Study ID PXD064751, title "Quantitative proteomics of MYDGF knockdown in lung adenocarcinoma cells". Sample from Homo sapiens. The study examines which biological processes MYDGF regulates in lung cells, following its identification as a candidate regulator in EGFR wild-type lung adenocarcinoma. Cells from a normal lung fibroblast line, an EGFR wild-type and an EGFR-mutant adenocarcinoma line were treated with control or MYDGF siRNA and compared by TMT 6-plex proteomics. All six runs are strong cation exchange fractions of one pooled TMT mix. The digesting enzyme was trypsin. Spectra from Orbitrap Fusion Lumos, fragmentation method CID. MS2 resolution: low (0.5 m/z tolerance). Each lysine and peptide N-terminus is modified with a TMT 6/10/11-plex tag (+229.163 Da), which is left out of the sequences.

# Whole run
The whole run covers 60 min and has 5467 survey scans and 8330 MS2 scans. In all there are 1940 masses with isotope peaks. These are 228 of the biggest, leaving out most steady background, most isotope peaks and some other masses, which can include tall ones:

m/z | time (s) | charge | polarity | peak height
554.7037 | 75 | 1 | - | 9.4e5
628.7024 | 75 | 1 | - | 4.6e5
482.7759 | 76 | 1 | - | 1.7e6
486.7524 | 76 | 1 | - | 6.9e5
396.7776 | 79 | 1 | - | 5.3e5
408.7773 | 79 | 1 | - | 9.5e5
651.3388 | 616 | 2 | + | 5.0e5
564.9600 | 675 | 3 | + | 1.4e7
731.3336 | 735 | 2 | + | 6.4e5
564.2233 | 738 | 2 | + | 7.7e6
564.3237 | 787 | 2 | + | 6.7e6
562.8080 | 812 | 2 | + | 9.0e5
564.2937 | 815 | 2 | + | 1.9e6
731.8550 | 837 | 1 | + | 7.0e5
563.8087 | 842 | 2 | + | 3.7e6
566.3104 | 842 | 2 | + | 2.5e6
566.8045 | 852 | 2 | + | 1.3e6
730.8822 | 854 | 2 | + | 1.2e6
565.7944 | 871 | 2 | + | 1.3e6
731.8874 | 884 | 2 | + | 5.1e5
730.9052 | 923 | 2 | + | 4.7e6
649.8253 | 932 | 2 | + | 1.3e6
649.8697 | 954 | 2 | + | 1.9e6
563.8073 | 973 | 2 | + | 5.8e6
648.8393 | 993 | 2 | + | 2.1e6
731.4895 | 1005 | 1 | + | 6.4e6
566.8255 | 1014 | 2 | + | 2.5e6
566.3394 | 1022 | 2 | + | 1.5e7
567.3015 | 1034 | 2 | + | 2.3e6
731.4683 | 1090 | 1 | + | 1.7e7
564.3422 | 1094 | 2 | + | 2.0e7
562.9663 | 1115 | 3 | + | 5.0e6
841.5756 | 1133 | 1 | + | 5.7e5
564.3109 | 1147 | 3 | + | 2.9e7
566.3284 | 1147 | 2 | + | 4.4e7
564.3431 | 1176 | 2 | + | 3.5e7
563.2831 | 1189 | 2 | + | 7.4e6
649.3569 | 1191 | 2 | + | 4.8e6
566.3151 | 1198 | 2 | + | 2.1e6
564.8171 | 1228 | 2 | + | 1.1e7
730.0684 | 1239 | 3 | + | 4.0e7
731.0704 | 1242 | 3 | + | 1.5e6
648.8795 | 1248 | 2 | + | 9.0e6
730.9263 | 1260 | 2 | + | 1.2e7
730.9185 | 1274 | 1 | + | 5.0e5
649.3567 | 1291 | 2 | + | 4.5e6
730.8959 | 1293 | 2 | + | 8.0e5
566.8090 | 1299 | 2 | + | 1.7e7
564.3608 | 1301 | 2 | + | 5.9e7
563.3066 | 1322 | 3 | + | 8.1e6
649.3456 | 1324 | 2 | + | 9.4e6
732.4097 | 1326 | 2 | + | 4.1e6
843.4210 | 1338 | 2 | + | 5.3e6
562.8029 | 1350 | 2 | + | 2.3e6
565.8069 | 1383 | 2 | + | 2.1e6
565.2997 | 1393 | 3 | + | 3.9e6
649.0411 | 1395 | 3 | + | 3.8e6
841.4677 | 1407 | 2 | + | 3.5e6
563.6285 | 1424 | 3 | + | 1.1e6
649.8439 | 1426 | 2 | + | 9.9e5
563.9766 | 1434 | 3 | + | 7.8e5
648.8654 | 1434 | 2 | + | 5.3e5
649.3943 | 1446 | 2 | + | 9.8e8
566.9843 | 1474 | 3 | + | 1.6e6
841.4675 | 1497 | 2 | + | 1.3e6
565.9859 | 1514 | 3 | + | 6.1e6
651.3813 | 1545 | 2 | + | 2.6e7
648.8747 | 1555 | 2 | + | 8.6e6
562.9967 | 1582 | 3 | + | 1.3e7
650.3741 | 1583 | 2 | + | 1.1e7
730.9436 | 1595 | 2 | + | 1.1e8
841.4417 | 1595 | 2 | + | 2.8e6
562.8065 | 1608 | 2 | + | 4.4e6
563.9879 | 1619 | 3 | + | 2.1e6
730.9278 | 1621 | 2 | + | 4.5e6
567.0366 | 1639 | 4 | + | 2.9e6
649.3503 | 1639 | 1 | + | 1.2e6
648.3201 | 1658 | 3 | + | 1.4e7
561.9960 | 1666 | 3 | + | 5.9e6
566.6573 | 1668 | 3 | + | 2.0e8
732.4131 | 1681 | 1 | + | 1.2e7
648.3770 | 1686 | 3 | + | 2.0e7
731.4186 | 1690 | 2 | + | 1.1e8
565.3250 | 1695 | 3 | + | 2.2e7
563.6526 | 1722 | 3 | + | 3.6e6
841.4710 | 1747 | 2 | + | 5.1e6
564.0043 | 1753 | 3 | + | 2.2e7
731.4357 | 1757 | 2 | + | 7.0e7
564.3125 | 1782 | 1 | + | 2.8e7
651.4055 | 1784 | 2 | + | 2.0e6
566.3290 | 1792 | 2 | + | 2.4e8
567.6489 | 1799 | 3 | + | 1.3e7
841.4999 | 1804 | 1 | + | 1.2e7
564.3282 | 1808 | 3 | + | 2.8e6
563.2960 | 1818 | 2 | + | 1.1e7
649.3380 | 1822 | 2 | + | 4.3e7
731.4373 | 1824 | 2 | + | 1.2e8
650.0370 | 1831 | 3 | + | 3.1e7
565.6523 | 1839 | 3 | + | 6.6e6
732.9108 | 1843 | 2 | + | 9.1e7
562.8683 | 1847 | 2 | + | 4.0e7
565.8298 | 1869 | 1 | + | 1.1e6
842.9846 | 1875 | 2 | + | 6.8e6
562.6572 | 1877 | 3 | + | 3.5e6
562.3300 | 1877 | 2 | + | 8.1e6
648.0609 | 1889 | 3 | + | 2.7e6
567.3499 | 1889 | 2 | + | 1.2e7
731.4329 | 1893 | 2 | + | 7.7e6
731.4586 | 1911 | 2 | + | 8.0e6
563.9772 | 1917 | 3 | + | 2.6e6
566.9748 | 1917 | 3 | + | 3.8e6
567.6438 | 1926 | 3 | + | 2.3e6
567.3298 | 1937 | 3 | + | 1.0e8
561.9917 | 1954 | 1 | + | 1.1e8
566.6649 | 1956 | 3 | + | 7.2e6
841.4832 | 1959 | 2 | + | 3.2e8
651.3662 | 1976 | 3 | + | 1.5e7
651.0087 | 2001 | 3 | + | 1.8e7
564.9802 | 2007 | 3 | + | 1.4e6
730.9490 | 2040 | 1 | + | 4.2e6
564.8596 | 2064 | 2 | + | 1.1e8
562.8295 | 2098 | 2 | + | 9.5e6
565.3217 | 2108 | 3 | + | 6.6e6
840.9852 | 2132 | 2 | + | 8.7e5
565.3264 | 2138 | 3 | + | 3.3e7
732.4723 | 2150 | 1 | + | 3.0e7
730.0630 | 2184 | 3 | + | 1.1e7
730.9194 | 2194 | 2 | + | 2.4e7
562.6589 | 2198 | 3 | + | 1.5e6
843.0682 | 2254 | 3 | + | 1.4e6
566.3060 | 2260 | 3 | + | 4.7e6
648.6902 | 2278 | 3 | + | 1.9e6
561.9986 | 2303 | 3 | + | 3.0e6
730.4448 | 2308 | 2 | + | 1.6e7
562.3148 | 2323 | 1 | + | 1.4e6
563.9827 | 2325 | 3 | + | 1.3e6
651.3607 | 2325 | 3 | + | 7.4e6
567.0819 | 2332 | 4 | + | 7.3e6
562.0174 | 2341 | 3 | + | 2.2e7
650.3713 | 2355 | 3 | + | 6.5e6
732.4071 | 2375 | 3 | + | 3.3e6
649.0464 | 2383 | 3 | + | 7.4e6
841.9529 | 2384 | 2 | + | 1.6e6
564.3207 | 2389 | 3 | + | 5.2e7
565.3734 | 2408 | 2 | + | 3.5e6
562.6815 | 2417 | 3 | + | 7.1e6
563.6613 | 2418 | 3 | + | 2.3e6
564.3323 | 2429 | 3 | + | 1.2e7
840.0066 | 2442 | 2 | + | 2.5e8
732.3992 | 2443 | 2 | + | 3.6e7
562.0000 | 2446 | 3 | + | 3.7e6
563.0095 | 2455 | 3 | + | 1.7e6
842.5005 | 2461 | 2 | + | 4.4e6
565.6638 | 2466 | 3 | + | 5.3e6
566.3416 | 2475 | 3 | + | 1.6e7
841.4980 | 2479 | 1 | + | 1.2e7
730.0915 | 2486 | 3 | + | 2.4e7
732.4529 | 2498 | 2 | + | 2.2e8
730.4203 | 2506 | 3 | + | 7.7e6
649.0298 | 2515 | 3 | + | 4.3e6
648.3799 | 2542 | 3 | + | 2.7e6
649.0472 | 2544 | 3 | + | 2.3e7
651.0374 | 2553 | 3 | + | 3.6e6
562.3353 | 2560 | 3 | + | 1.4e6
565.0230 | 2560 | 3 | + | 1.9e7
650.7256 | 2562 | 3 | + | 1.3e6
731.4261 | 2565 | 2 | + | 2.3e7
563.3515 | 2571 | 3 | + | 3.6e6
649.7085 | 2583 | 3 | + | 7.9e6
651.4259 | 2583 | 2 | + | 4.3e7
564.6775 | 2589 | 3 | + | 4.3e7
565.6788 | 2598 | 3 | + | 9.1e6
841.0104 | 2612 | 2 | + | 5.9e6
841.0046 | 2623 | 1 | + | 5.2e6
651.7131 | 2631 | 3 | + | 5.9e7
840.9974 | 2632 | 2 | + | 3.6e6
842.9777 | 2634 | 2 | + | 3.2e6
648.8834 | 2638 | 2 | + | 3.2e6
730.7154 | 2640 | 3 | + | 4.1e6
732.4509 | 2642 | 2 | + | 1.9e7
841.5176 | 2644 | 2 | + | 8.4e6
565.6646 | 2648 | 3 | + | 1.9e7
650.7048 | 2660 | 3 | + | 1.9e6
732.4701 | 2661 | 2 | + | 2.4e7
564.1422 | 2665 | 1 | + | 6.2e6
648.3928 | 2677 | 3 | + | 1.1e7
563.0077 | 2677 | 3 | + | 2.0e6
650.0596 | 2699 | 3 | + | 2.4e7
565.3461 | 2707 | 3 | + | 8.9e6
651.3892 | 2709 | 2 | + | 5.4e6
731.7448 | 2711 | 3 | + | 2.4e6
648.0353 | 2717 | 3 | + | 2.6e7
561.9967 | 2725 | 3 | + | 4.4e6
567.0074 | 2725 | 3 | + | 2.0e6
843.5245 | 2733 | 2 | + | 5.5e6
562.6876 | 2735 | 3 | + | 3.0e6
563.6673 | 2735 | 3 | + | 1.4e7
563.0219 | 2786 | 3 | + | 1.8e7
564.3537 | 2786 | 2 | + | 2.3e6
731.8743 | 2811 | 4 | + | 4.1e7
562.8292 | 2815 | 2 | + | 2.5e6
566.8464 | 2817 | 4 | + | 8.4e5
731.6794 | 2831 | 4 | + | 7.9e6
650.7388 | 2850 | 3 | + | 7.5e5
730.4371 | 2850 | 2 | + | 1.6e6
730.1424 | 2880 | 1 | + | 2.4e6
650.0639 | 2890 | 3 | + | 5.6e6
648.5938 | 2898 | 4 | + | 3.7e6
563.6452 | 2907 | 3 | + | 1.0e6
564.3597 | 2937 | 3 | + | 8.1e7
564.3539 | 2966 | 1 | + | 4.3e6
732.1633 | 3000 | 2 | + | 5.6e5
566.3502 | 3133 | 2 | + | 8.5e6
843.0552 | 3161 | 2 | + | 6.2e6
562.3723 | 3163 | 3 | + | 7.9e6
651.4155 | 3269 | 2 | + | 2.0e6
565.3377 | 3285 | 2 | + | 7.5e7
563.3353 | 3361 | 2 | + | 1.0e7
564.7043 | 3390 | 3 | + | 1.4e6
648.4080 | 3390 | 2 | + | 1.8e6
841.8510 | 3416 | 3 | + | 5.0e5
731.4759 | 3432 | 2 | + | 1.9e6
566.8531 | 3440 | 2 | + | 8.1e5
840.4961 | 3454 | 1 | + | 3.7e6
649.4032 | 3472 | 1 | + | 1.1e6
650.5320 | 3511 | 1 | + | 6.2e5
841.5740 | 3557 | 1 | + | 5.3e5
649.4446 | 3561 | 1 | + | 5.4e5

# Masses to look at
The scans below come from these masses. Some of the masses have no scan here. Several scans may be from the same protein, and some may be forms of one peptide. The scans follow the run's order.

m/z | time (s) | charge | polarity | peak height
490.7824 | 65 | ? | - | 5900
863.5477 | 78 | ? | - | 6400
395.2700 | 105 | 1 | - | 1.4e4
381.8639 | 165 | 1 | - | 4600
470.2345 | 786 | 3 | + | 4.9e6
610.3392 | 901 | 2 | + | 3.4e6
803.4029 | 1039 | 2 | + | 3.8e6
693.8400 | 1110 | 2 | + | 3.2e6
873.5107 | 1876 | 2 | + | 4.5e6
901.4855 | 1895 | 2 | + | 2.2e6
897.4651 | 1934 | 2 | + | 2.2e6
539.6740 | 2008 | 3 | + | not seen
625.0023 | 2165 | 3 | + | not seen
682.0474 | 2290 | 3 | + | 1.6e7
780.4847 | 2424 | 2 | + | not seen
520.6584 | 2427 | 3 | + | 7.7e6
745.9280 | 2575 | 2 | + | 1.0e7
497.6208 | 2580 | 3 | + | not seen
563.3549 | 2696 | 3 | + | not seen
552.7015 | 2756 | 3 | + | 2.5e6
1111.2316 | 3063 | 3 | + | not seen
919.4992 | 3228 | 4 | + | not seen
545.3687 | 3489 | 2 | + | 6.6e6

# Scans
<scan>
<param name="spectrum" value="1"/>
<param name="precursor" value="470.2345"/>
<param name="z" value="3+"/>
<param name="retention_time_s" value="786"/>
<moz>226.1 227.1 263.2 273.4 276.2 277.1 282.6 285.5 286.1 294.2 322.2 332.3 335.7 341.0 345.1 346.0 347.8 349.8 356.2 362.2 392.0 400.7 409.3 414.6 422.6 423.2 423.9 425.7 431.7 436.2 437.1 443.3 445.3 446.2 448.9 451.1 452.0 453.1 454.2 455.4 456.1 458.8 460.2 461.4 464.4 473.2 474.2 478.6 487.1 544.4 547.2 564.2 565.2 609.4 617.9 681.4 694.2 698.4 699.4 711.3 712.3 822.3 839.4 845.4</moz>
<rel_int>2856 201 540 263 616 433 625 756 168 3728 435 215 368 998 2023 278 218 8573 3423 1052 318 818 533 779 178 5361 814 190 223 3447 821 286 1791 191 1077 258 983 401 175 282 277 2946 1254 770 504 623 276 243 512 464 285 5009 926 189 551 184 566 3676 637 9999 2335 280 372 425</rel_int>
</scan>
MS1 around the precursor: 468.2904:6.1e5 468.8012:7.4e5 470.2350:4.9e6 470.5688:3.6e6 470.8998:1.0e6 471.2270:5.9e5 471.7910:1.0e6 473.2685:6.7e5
Peak annotations: y2 322.2; y3 436.2; y4 564.2; y4^2 282.6; y5 711.3; y5^2 356.2; y6 839.4; b1 345.1; b2 473.2; b4 698.4; b4^2 349.8; b5 845.4; b5^2 423.2; b7^2 544.4; a2 445.3; y3 iso1 437.1; y4 iso1 565.2; b4 iso1 699.4; y5 iso1 712.3
Proposed peptide: DQPQFQNM[Oxidation]R [99%]

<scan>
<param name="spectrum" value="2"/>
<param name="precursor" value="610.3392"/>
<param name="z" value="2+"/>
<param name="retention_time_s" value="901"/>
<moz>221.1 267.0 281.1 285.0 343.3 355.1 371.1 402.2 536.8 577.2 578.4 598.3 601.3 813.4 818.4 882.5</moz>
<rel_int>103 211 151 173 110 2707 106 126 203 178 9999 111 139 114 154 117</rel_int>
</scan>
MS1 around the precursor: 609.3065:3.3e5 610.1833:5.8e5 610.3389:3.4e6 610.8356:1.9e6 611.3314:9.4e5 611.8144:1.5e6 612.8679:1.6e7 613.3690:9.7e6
Peak annotations: y3 402.2; b5 818.4
Proposed peptide: LM[Oxidation]AQEQVR [90%]

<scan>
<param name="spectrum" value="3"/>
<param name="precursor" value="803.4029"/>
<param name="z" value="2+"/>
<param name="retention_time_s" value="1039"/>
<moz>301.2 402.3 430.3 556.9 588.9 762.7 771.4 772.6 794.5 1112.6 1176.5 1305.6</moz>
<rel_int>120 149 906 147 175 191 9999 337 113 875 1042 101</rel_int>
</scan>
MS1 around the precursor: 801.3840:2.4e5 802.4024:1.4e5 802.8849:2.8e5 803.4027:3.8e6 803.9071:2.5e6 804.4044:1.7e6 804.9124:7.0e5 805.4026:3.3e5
Peak annotations: y10 1176.5; b1 301.2; b2 430.3; a2 402.3
Proposed peptide: AEPPQAM[Dioxidation]NALM[Oxidation]R [30%]

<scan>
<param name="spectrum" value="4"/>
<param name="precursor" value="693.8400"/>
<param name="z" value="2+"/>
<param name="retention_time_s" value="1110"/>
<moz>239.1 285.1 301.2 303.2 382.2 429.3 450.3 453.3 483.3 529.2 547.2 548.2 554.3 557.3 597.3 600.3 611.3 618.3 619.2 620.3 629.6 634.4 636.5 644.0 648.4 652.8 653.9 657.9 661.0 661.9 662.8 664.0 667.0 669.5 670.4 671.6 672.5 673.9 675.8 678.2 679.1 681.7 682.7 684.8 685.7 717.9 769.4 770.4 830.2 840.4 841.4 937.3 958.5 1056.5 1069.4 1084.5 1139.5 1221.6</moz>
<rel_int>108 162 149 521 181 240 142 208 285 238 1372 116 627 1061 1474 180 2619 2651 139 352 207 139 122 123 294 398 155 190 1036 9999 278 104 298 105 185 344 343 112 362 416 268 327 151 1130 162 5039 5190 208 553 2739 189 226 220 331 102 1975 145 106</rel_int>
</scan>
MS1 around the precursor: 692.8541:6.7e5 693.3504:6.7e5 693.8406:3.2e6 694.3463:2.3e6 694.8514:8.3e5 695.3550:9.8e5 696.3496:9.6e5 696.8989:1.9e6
Peak annotations: y2 303.2; y4 547.2; y5 618.3; y7 830.2; y9 958.5; b2 429.3; b4 557.3; b6 769.4; b7 840.4; b9 1084.5; b10 1221.6; b10^2 611.3; a9 1056.5; parent-H2O^2 684.8; y4 iso1 548.2; y5 iso1 619.2; b6 iso1 770.4; b7 iso1 841.4
Proposed peptide: AQGAPDAPFHM[Oxidation] [99%]

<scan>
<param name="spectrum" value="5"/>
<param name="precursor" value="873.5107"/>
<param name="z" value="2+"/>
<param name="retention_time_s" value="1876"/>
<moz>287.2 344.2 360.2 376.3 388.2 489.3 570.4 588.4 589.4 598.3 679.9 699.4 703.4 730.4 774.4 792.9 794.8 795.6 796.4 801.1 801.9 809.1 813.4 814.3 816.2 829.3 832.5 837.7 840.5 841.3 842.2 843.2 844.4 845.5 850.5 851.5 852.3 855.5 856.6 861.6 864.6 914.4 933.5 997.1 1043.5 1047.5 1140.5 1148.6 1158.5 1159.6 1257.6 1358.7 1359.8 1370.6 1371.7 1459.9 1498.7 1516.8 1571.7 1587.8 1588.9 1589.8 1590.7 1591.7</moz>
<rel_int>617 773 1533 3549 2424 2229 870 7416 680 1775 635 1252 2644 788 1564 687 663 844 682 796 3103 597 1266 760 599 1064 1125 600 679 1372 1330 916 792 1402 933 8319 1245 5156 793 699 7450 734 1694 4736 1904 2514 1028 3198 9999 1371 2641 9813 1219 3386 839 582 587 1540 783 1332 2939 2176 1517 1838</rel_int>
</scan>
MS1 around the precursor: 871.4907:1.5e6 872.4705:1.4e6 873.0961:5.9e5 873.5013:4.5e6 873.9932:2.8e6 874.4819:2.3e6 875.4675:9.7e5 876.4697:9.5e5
Peak annotations: y1 376.3; y2 489.3; y3 588.4; y4 703.4; y5 832.5; y6 933.5; y7 1047.5; y8 1148.6; y10 1358.7; y10^2 679.9; y11 1459.9; y11^2 730.4; b1 287.2; b2 388.2; b4 598.3; b5 699.4; b6 813.4; b7 914.4; b8 1043.5; b9 1158.5; b10 1257.6; b11 1370.6; b9-H2O 1140.5; a2 360.2; a4 or y3-H2O 570.4; parent-H2O^2 864.6; y3 iso1 589.4; b6 iso1 814.3; b9 iso1 1159.6; y10 iso1 1359.8; b11 iso1 1371.7
Proposed peptide: GTPLTNTEDVLK [99%]

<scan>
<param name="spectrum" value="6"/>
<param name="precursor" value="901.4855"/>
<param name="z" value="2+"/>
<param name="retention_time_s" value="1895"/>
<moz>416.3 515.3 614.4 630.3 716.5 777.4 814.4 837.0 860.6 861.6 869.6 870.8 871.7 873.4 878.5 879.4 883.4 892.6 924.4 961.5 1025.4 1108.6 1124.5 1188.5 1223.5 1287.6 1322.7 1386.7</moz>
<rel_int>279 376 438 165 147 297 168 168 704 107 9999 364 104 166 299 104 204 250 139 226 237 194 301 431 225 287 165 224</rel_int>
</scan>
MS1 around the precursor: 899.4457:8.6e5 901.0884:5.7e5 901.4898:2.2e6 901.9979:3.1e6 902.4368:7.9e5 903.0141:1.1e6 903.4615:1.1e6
Peak annotations: y7 1025.4; y8 1188.5; y9 1287.6; y10 1386.7; b2 515.3; b3 614.4; b4 777.4; b5 878.5; b7 1108.6; b5-H2O 860.6; b6-H2O 961.5; parent-H2O^2 892.6; b5-H2O iso1 861.6; b5 iso1 879.4
Proposed peptide: WVVYTTEM[Oxidation]NGK [99%]

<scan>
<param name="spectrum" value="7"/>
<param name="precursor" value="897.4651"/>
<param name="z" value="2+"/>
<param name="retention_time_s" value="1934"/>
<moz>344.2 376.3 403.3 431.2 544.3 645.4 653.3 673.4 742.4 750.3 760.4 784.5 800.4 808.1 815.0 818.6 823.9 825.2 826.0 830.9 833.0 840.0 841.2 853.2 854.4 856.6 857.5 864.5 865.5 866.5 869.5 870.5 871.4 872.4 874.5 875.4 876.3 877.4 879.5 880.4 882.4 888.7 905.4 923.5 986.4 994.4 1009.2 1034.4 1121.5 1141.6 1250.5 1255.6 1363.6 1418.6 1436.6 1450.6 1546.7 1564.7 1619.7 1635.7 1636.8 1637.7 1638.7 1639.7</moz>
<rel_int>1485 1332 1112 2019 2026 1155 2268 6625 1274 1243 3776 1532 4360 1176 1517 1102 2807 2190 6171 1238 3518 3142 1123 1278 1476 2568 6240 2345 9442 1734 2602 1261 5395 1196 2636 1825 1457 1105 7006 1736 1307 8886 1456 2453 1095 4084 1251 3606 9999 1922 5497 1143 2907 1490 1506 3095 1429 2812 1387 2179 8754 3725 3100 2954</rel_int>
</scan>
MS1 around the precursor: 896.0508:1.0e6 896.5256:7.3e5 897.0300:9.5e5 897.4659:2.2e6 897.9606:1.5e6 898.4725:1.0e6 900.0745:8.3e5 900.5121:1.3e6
Peak annotations: y1 376.3; y3 653.3; y4 800.4; y5 871.4; y6 1034.4; y7 1121.5; y8 1250.5; y9 1363.6; y10 1450.6; b1 344.2; b2 431.2; b3 544.3; b4 673.4; b5 760.4; b6 923.5; b7 994.4; b8 1141.6; b9 1255.6; b10 1418.6; y5-NH3 854.4; b5-H2O 742.4; b6-H2O 905.4; a2 403.3; a4 645.4; parent-H2O^2 888.7; y5 iso1 872.4
Proposed peptide: NSLESYAFNM[Dioxidation]K [90%]

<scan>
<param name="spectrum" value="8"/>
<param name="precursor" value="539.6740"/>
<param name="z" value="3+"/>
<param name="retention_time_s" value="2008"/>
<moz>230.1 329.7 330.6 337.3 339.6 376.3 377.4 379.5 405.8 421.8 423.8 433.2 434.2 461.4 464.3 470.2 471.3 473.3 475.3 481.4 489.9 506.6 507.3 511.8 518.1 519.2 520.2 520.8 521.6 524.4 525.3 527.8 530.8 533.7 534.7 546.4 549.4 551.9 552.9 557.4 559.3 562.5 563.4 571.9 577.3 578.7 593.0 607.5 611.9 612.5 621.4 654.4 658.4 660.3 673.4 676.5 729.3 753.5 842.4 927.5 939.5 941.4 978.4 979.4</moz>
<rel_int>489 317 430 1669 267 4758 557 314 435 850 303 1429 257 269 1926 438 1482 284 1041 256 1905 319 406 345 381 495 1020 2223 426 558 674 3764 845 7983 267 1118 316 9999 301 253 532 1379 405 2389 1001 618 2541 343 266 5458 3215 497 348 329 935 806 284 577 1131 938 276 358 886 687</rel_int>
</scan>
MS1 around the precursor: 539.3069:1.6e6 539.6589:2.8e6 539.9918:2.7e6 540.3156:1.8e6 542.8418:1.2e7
Peak annotations: y1 376.3; y2 433.2; y3 520.2; y4 577.3; b4 654.4; b5 753.5; b6^2 405.8; b7 939.5; b7^2 470.2; b8^2 520.8; b9^2 549.4; b10^2 593.0; b11^2 621.4; y4-H2O 559.3; y5-H2O 660.3; b11-H2O^2 612.5; parent-H2O^3 533.7; y1 iso1 377.4; y2 iso1 434.2
Proposed peptide: VVLIVGETGSGK [99%]

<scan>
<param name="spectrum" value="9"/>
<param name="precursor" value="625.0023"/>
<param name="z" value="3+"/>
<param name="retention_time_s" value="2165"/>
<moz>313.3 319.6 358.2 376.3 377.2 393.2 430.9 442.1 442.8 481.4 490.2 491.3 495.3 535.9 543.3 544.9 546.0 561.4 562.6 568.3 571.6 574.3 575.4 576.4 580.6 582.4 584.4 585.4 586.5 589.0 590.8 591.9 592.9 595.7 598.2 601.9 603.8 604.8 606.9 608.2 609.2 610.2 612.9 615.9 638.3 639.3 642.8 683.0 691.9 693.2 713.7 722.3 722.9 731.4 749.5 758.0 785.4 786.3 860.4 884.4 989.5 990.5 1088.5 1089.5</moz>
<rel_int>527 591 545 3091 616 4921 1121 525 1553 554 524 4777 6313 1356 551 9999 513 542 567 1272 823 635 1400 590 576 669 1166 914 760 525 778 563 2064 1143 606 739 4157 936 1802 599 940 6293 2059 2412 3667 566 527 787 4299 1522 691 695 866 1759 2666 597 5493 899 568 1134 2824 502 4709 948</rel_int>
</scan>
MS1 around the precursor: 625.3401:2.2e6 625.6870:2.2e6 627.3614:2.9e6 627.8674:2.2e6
Peak annotations: y1 376.3; y2 491.3; y3 638.3; y3^2 319.6; y4 785.4; y4^2 393.2; y5 884.4; y5^2 442.8; y7^2 571.6; b4 584.4; b5 731.4; b6 860.4; b6^2 430.9; b7 989.5; b8 1088.5; b8^2 544.9; b10^2 691.9; b11^2 749.5; b8-H2O^2 535.9; b9-H2O^2 609.2; b7^2 or b3-H2O 495.3; y1 iso1 377.2; y3 iso1 639.3; y4 iso1 786.3; b7 iso1 990.5; b8 iso1 1089.5
Proposed peptide: LVAAM[Oxidation]EEVFM[Oxidation]DK [99%]

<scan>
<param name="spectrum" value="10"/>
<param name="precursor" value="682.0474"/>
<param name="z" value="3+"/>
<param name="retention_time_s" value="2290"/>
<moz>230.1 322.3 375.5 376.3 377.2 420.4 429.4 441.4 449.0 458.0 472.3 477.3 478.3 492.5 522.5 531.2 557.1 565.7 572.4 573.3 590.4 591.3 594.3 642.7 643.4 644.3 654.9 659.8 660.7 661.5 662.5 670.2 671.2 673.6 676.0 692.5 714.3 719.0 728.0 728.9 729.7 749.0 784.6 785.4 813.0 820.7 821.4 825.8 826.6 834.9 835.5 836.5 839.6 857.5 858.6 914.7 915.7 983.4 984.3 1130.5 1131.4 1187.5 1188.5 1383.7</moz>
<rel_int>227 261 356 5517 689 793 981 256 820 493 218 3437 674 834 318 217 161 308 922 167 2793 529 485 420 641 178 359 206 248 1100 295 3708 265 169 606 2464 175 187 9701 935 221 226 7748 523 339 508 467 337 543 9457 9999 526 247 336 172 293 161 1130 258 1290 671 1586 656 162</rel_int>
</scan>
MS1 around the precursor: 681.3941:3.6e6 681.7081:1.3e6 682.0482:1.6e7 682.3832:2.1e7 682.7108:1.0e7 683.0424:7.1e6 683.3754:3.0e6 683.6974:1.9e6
Peak annotations: y1 376.3; y2 477.3; y3 590.4; y4 661.5; y6 857.5; y6^2 429.4; y7 914.7; y7^2 458.0; y8^2 531.2; y10^2 670.2; b6 983.4; b6^2 492.5; b7 1130.5; b7^2 565.7; b8 1187.5; b8^2 594.3; b9^2 642.7; b10 1383.7; b10^2 692.5; b11^2 728.0; b12^2 784.6; b13^2 834.9; y3-H2O 572.4; y4-H2O 643.4; y6-H2O 839.6; y7-H2O^2 449.0; parent-H2O^3 676.0; y1 iso1 377.2; y2 iso1 478.3; y3 iso1 591.3; y4-H2O iso1 644.3; y4 iso1 662.5; y6 iso1 858.6; y7 iso1 915.7; b6 iso1 984.3; b7 iso1 1131.4; b8 iso1 1188.5
Proposed peptide: VM[Oxidation]ETNYFGPVALTK [99%]

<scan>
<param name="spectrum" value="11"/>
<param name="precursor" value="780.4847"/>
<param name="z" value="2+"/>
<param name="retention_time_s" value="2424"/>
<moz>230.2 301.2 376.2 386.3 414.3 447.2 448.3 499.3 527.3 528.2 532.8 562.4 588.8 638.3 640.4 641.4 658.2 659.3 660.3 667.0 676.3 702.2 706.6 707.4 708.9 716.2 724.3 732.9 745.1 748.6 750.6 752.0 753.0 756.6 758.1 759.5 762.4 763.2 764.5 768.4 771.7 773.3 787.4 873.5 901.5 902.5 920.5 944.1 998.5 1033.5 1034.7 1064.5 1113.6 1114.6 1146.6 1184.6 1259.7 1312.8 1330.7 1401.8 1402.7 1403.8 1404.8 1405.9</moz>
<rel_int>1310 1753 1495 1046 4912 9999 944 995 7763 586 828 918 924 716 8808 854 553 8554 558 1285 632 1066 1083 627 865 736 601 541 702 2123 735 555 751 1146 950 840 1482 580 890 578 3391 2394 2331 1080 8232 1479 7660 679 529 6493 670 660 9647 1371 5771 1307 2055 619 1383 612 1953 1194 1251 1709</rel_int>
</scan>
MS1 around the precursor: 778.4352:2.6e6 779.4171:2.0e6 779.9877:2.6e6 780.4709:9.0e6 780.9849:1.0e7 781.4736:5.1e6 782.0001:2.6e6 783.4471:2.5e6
Peak annotations: y1 376.2; y2 447.2; y3 562.4; y4 659.3; y5 773.3; y6 920.5; y7 1033.5; y8 1146.6; y9 1259.7; b1 301.2; b2 414.3; b3 527.3; b4 640.4; b5 787.4; b6 901.5; b7 998.5; b8 1113.6; b9 1184.6; a2 386.3; a3 499.3; parent-H2O^2 771.7; y2 iso1 448.3; b3 iso1 528.2; b4 iso1 641.4; y4 iso1 660.3; b6 iso1 902.5; y7 iso1 1034.7; b8 iso1 1114.6
Proposed peptide: AIILFNPDAK [99%]

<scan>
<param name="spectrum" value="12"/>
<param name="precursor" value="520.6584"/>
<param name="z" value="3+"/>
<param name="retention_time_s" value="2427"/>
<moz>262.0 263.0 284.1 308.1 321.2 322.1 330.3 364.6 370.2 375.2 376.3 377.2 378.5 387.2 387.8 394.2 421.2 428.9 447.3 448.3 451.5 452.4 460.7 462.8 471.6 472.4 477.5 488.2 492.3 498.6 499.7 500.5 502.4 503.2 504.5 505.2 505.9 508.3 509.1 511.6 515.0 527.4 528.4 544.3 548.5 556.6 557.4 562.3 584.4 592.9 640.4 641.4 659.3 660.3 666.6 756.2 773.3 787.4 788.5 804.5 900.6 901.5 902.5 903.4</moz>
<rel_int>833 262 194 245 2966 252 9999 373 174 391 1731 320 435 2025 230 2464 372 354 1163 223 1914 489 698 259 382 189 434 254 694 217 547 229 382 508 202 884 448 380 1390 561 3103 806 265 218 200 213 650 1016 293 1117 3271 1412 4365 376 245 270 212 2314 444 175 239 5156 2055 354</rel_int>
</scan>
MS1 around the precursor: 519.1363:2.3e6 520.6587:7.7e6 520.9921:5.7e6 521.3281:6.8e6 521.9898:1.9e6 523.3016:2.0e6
Same neutral mass as scan 11, at another charge and at about the same time. Shared peaks include scan 11's b4, b5, b6, y1, y2, y3, y4 and y5.
Peak annotations: y1 376.3; y2 447.3; y3 562.3; y4 659.3; y4^2 330.3; y5 773.3; y5^2 387.2; y6^2 460.7; b3 527.4; b4 640.4; b5 787.4; b5^2 394.2; b6 901.5; b6^2 451.5; b7^2 499.7; b9^2 592.9; y3-H2O 544.3; y1 iso1 377.2; y2 iso1 448.3; b3 iso1 528.4; b4 iso1 641.4; y4 iso1 660.3; b5 iso1 788.5; b6 iso1 902.5
Proposed peptide: AIILFNPDAK [99%]

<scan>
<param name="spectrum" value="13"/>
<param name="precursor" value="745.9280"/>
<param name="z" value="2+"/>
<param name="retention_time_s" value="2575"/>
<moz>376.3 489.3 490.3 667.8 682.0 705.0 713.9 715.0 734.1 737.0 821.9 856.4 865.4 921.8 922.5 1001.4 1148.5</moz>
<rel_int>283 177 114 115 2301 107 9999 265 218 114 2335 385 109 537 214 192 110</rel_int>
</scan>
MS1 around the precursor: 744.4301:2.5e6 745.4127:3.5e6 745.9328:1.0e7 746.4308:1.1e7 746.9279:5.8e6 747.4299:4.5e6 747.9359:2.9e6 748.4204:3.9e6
Peak annotations: no ion series assigned
Proposed peptide: LM[Oxidation]PWVLAM[Oxidation]IR [60%]

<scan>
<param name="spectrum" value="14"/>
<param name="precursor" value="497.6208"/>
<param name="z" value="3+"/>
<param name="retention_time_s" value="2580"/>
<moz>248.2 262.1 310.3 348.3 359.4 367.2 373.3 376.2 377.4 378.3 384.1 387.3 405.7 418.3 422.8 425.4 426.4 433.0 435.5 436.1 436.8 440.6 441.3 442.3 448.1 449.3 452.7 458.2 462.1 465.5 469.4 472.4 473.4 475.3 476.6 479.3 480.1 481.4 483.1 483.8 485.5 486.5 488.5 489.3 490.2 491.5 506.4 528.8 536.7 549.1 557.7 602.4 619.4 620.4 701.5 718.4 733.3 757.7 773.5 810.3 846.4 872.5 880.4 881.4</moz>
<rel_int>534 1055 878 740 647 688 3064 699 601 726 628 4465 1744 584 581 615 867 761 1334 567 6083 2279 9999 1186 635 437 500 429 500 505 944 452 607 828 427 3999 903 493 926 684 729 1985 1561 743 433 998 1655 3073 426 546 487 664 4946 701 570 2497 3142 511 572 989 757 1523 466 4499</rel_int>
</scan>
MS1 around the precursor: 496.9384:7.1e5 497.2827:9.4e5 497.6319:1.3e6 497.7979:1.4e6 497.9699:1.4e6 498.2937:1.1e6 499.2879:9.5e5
Peak annotations: y3 435.5; y4 506.4; y5 619.4; y5^2 310.3; y6 718.4; b4 773.5; b4^2 387.3; b5 872.5; b5^2 436.8; b7^2 528.8; y5 iso1 620.4
Proposed peptide: LM[Oxidation]PWVLAM[Oxidation]IR [99%]

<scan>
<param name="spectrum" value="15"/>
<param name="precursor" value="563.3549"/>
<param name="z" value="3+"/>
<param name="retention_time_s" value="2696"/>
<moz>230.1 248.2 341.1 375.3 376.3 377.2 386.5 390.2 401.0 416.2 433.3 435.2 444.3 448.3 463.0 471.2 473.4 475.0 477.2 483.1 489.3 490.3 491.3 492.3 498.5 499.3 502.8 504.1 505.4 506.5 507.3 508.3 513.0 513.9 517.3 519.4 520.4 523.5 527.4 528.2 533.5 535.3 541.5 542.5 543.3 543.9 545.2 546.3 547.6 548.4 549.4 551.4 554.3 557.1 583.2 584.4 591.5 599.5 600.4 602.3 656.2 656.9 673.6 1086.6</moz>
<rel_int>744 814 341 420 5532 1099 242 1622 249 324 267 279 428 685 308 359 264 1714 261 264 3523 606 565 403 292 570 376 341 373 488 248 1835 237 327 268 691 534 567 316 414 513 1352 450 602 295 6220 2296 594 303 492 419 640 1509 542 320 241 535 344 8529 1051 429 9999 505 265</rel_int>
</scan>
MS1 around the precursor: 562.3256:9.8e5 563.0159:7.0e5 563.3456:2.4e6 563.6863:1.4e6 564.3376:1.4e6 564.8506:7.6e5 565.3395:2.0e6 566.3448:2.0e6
Peak annotations: y1 376.3; y2 489.3; y3 602.3; y4 673.6; y8^2 542.5; b7^2 508.3; b8 1086.6; b8^2 543.9; b9^2 600.4; b10^2 656.9; b8-H2O^2 or b8-NH3^2 535.3; y1 iso1 377.2; y2 iso1 490.3
Proposed peptide: DIM[Oxidation]TPLVALLK [99%]

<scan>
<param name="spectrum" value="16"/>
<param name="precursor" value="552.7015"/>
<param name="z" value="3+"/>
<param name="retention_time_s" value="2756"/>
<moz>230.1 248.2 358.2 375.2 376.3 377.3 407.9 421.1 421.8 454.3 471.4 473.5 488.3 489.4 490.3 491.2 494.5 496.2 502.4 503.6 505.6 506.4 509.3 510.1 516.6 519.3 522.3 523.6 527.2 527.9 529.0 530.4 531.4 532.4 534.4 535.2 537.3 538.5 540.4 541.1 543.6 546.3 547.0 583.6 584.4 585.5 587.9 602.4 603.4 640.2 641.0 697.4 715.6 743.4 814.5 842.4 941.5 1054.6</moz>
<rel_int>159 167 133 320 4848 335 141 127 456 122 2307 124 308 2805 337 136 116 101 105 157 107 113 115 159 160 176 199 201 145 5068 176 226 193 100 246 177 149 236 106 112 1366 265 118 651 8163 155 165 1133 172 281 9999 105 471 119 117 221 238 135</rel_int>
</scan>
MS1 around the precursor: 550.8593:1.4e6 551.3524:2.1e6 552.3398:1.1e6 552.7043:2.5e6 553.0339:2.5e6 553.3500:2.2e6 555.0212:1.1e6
Peak annotations: y1 376.3; y2 489.4; y3 602.4; y4 715.6; b6 842.4; b6^2 421.8; b7 941.5; b8^2 527.9; b10^2 641.0; a3 530.4; y2-H2O or b7^2 471.4; b9^2 or y3-H2O 584.4; y1 iso1 377.3; y2 iso1 490.3; y3 iso1 603.4
Proposed peptide: TNLANVVLLLK [90%]

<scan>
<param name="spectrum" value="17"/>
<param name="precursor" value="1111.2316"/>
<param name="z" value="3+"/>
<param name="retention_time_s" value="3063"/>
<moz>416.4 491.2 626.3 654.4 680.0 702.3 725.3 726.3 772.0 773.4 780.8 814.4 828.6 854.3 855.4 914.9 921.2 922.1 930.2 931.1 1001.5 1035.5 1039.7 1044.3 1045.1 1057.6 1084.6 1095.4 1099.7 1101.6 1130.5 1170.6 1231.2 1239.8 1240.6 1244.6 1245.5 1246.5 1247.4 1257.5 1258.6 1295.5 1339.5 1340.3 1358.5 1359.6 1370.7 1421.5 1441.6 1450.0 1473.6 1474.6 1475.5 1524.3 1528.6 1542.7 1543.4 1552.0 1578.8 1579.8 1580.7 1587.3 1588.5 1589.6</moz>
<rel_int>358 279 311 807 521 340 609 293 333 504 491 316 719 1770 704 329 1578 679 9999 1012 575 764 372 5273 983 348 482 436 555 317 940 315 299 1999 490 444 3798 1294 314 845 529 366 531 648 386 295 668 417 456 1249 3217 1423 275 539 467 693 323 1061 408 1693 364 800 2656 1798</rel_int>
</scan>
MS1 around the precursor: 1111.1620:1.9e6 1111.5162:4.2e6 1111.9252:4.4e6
Peak annotations: y6 702.3; y14^2 773.4; y17^2 930.2; y19^2 1044.3; y20^2 1101.6; y22^2 1239.8; y26^2 1450.0; b3 491.2; b4 654.4; b5 725.3; b6 854.3; b7 1001.5; b8 1130.5; b9 1245.5; b10 1358.5; b11 1473.6; y7-NH3 814.4; y10-NH3 1170.6; y11-NH3 1257.5; y12-NH3 1370.7; y17-H2O^2 921.2; b12-H2O 1542.7; a4 626.3; b5 iso1 726.3; b6 iso1 855.4; b9 iso1 1246.5; y11-NH3 iso1 1258.6; b10 iso1 1359.6; b11 iso1 1474.6
Proposed peptide: GFGYAEFEDLDSLLSALSLNEESLGNRR [99%]

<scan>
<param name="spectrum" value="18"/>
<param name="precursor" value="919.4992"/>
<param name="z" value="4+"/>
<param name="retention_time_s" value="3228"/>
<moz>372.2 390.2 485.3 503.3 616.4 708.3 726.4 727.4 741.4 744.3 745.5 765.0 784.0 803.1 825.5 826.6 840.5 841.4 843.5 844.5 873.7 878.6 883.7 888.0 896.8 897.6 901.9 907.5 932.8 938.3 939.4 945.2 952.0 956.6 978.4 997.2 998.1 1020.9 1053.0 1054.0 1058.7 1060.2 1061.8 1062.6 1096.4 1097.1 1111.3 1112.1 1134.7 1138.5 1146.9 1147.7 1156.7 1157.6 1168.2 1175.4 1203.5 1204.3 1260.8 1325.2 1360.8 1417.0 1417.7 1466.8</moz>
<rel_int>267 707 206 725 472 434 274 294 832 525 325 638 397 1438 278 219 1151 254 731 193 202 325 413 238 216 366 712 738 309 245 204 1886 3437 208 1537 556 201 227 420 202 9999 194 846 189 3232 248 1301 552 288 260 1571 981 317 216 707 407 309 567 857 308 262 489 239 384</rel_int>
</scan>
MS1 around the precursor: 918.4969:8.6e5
Peak annotations: y3 390.2; y4 503.3; y5 616.4; y6 744.3; y7 843.5; y8 956.6; y10 1156.7; b16^2 997.2; b17^2 1061.8; b18^2 1111.3; b19^2 1146.9; y3-H2O 372.2; y4-H2O 485.3; y6-H2O 726.4; y6-NH3 727.4; y7-H2O 825.5; y6 iso1 745.5; y7 iso1 844.5; y10 iso1 1157.6
Proposed peptide: VIVVWVGTNNHENTAEEVAGGIEAIVQLINTR [99%]

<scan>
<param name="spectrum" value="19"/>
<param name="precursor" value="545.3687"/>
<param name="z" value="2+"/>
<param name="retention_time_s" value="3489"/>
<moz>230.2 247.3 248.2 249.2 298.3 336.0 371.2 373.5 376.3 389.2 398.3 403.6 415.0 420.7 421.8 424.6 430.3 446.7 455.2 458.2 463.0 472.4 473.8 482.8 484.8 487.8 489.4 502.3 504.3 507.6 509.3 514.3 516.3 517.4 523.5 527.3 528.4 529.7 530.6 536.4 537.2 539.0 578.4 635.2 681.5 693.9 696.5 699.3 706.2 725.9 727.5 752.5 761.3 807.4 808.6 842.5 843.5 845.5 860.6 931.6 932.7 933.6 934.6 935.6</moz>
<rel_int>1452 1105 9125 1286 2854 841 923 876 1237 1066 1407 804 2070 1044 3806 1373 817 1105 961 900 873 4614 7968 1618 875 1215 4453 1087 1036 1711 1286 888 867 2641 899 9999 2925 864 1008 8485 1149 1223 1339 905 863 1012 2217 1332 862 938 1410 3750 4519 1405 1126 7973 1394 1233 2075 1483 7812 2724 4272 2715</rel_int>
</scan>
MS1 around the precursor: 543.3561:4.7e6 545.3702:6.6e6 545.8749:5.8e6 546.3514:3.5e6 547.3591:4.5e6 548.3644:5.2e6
Peak annotations: no ion series assigned
Proposed peptide: not identified

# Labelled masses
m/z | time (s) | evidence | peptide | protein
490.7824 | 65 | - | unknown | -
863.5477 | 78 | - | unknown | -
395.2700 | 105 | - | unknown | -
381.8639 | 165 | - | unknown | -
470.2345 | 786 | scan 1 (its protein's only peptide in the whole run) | DQPQFQNM[Oxidation]R | RAD23A (rests on one peptide)
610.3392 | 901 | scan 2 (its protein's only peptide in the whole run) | LM[Oxidation]AQEQVR | PHF3 (rests on one peptide)
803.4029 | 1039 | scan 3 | AEPPQAM[Dioxidation]NALM[Oxidation]R (only a guess) | ILF3, if the peptide is right
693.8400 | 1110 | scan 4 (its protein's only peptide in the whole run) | AQGAPDAPFHM[Oxidation] | PLEKHG2 (rests on one peptide)
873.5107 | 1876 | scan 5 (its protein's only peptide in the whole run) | GTPLTNTEDVLK | POLR3G (rests on one peptide)
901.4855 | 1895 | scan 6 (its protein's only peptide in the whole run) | WVVYTTEM[Oxidation]NGK | NDUFA12 (rests on one peptide)
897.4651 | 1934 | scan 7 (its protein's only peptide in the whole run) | NSLESYAFNM[Dioxidation]K | HSPA8 (rests on one peptide)
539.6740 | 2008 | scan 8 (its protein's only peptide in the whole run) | VVLIVGETGSGK | YTHDC2 (rests on one peptide)
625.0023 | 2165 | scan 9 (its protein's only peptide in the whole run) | LVAAM[Oxidation]EEVFM[Oxidation]DK | VCPIP1 (rests on one peptide)
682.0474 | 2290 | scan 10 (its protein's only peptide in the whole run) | VM[Oxidation]ETNYFGPVALTK | DHRS7B (rests on one peptide)
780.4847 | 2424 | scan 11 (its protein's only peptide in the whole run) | AIILFNPDAK | RXRB (rests on one peptide)
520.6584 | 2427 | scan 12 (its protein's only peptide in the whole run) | AIILFNPDAK | RXRB (rests on one peptide)
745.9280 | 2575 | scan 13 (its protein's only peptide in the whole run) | LM[Oxidation]PWVLAM[Oxidation]IR (uncertain) | GSTT1, if the peptide is right (rests on one peptide)
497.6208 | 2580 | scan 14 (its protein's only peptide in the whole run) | LM[Oxidation]PWVLAM[Oxidation]IR | GSTT1 (rests on one peptide)
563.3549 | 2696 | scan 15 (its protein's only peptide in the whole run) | DIM[Oxidation]TPLVALLK | HEATR3 (rests on one peptide)
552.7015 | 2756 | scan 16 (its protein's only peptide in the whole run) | TNLANVVLLLK | DHX38 (rests on one peptide)
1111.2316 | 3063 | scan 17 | GFGYAEFEDLDSLLSALSLNEESLGNRR | EIF4B
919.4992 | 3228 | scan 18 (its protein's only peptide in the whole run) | VIVVWVGTNNHENTAEEVAGGIEAIVQLINTR | PAFAH1B2 (rests on one peptide)
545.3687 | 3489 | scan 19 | unknown | -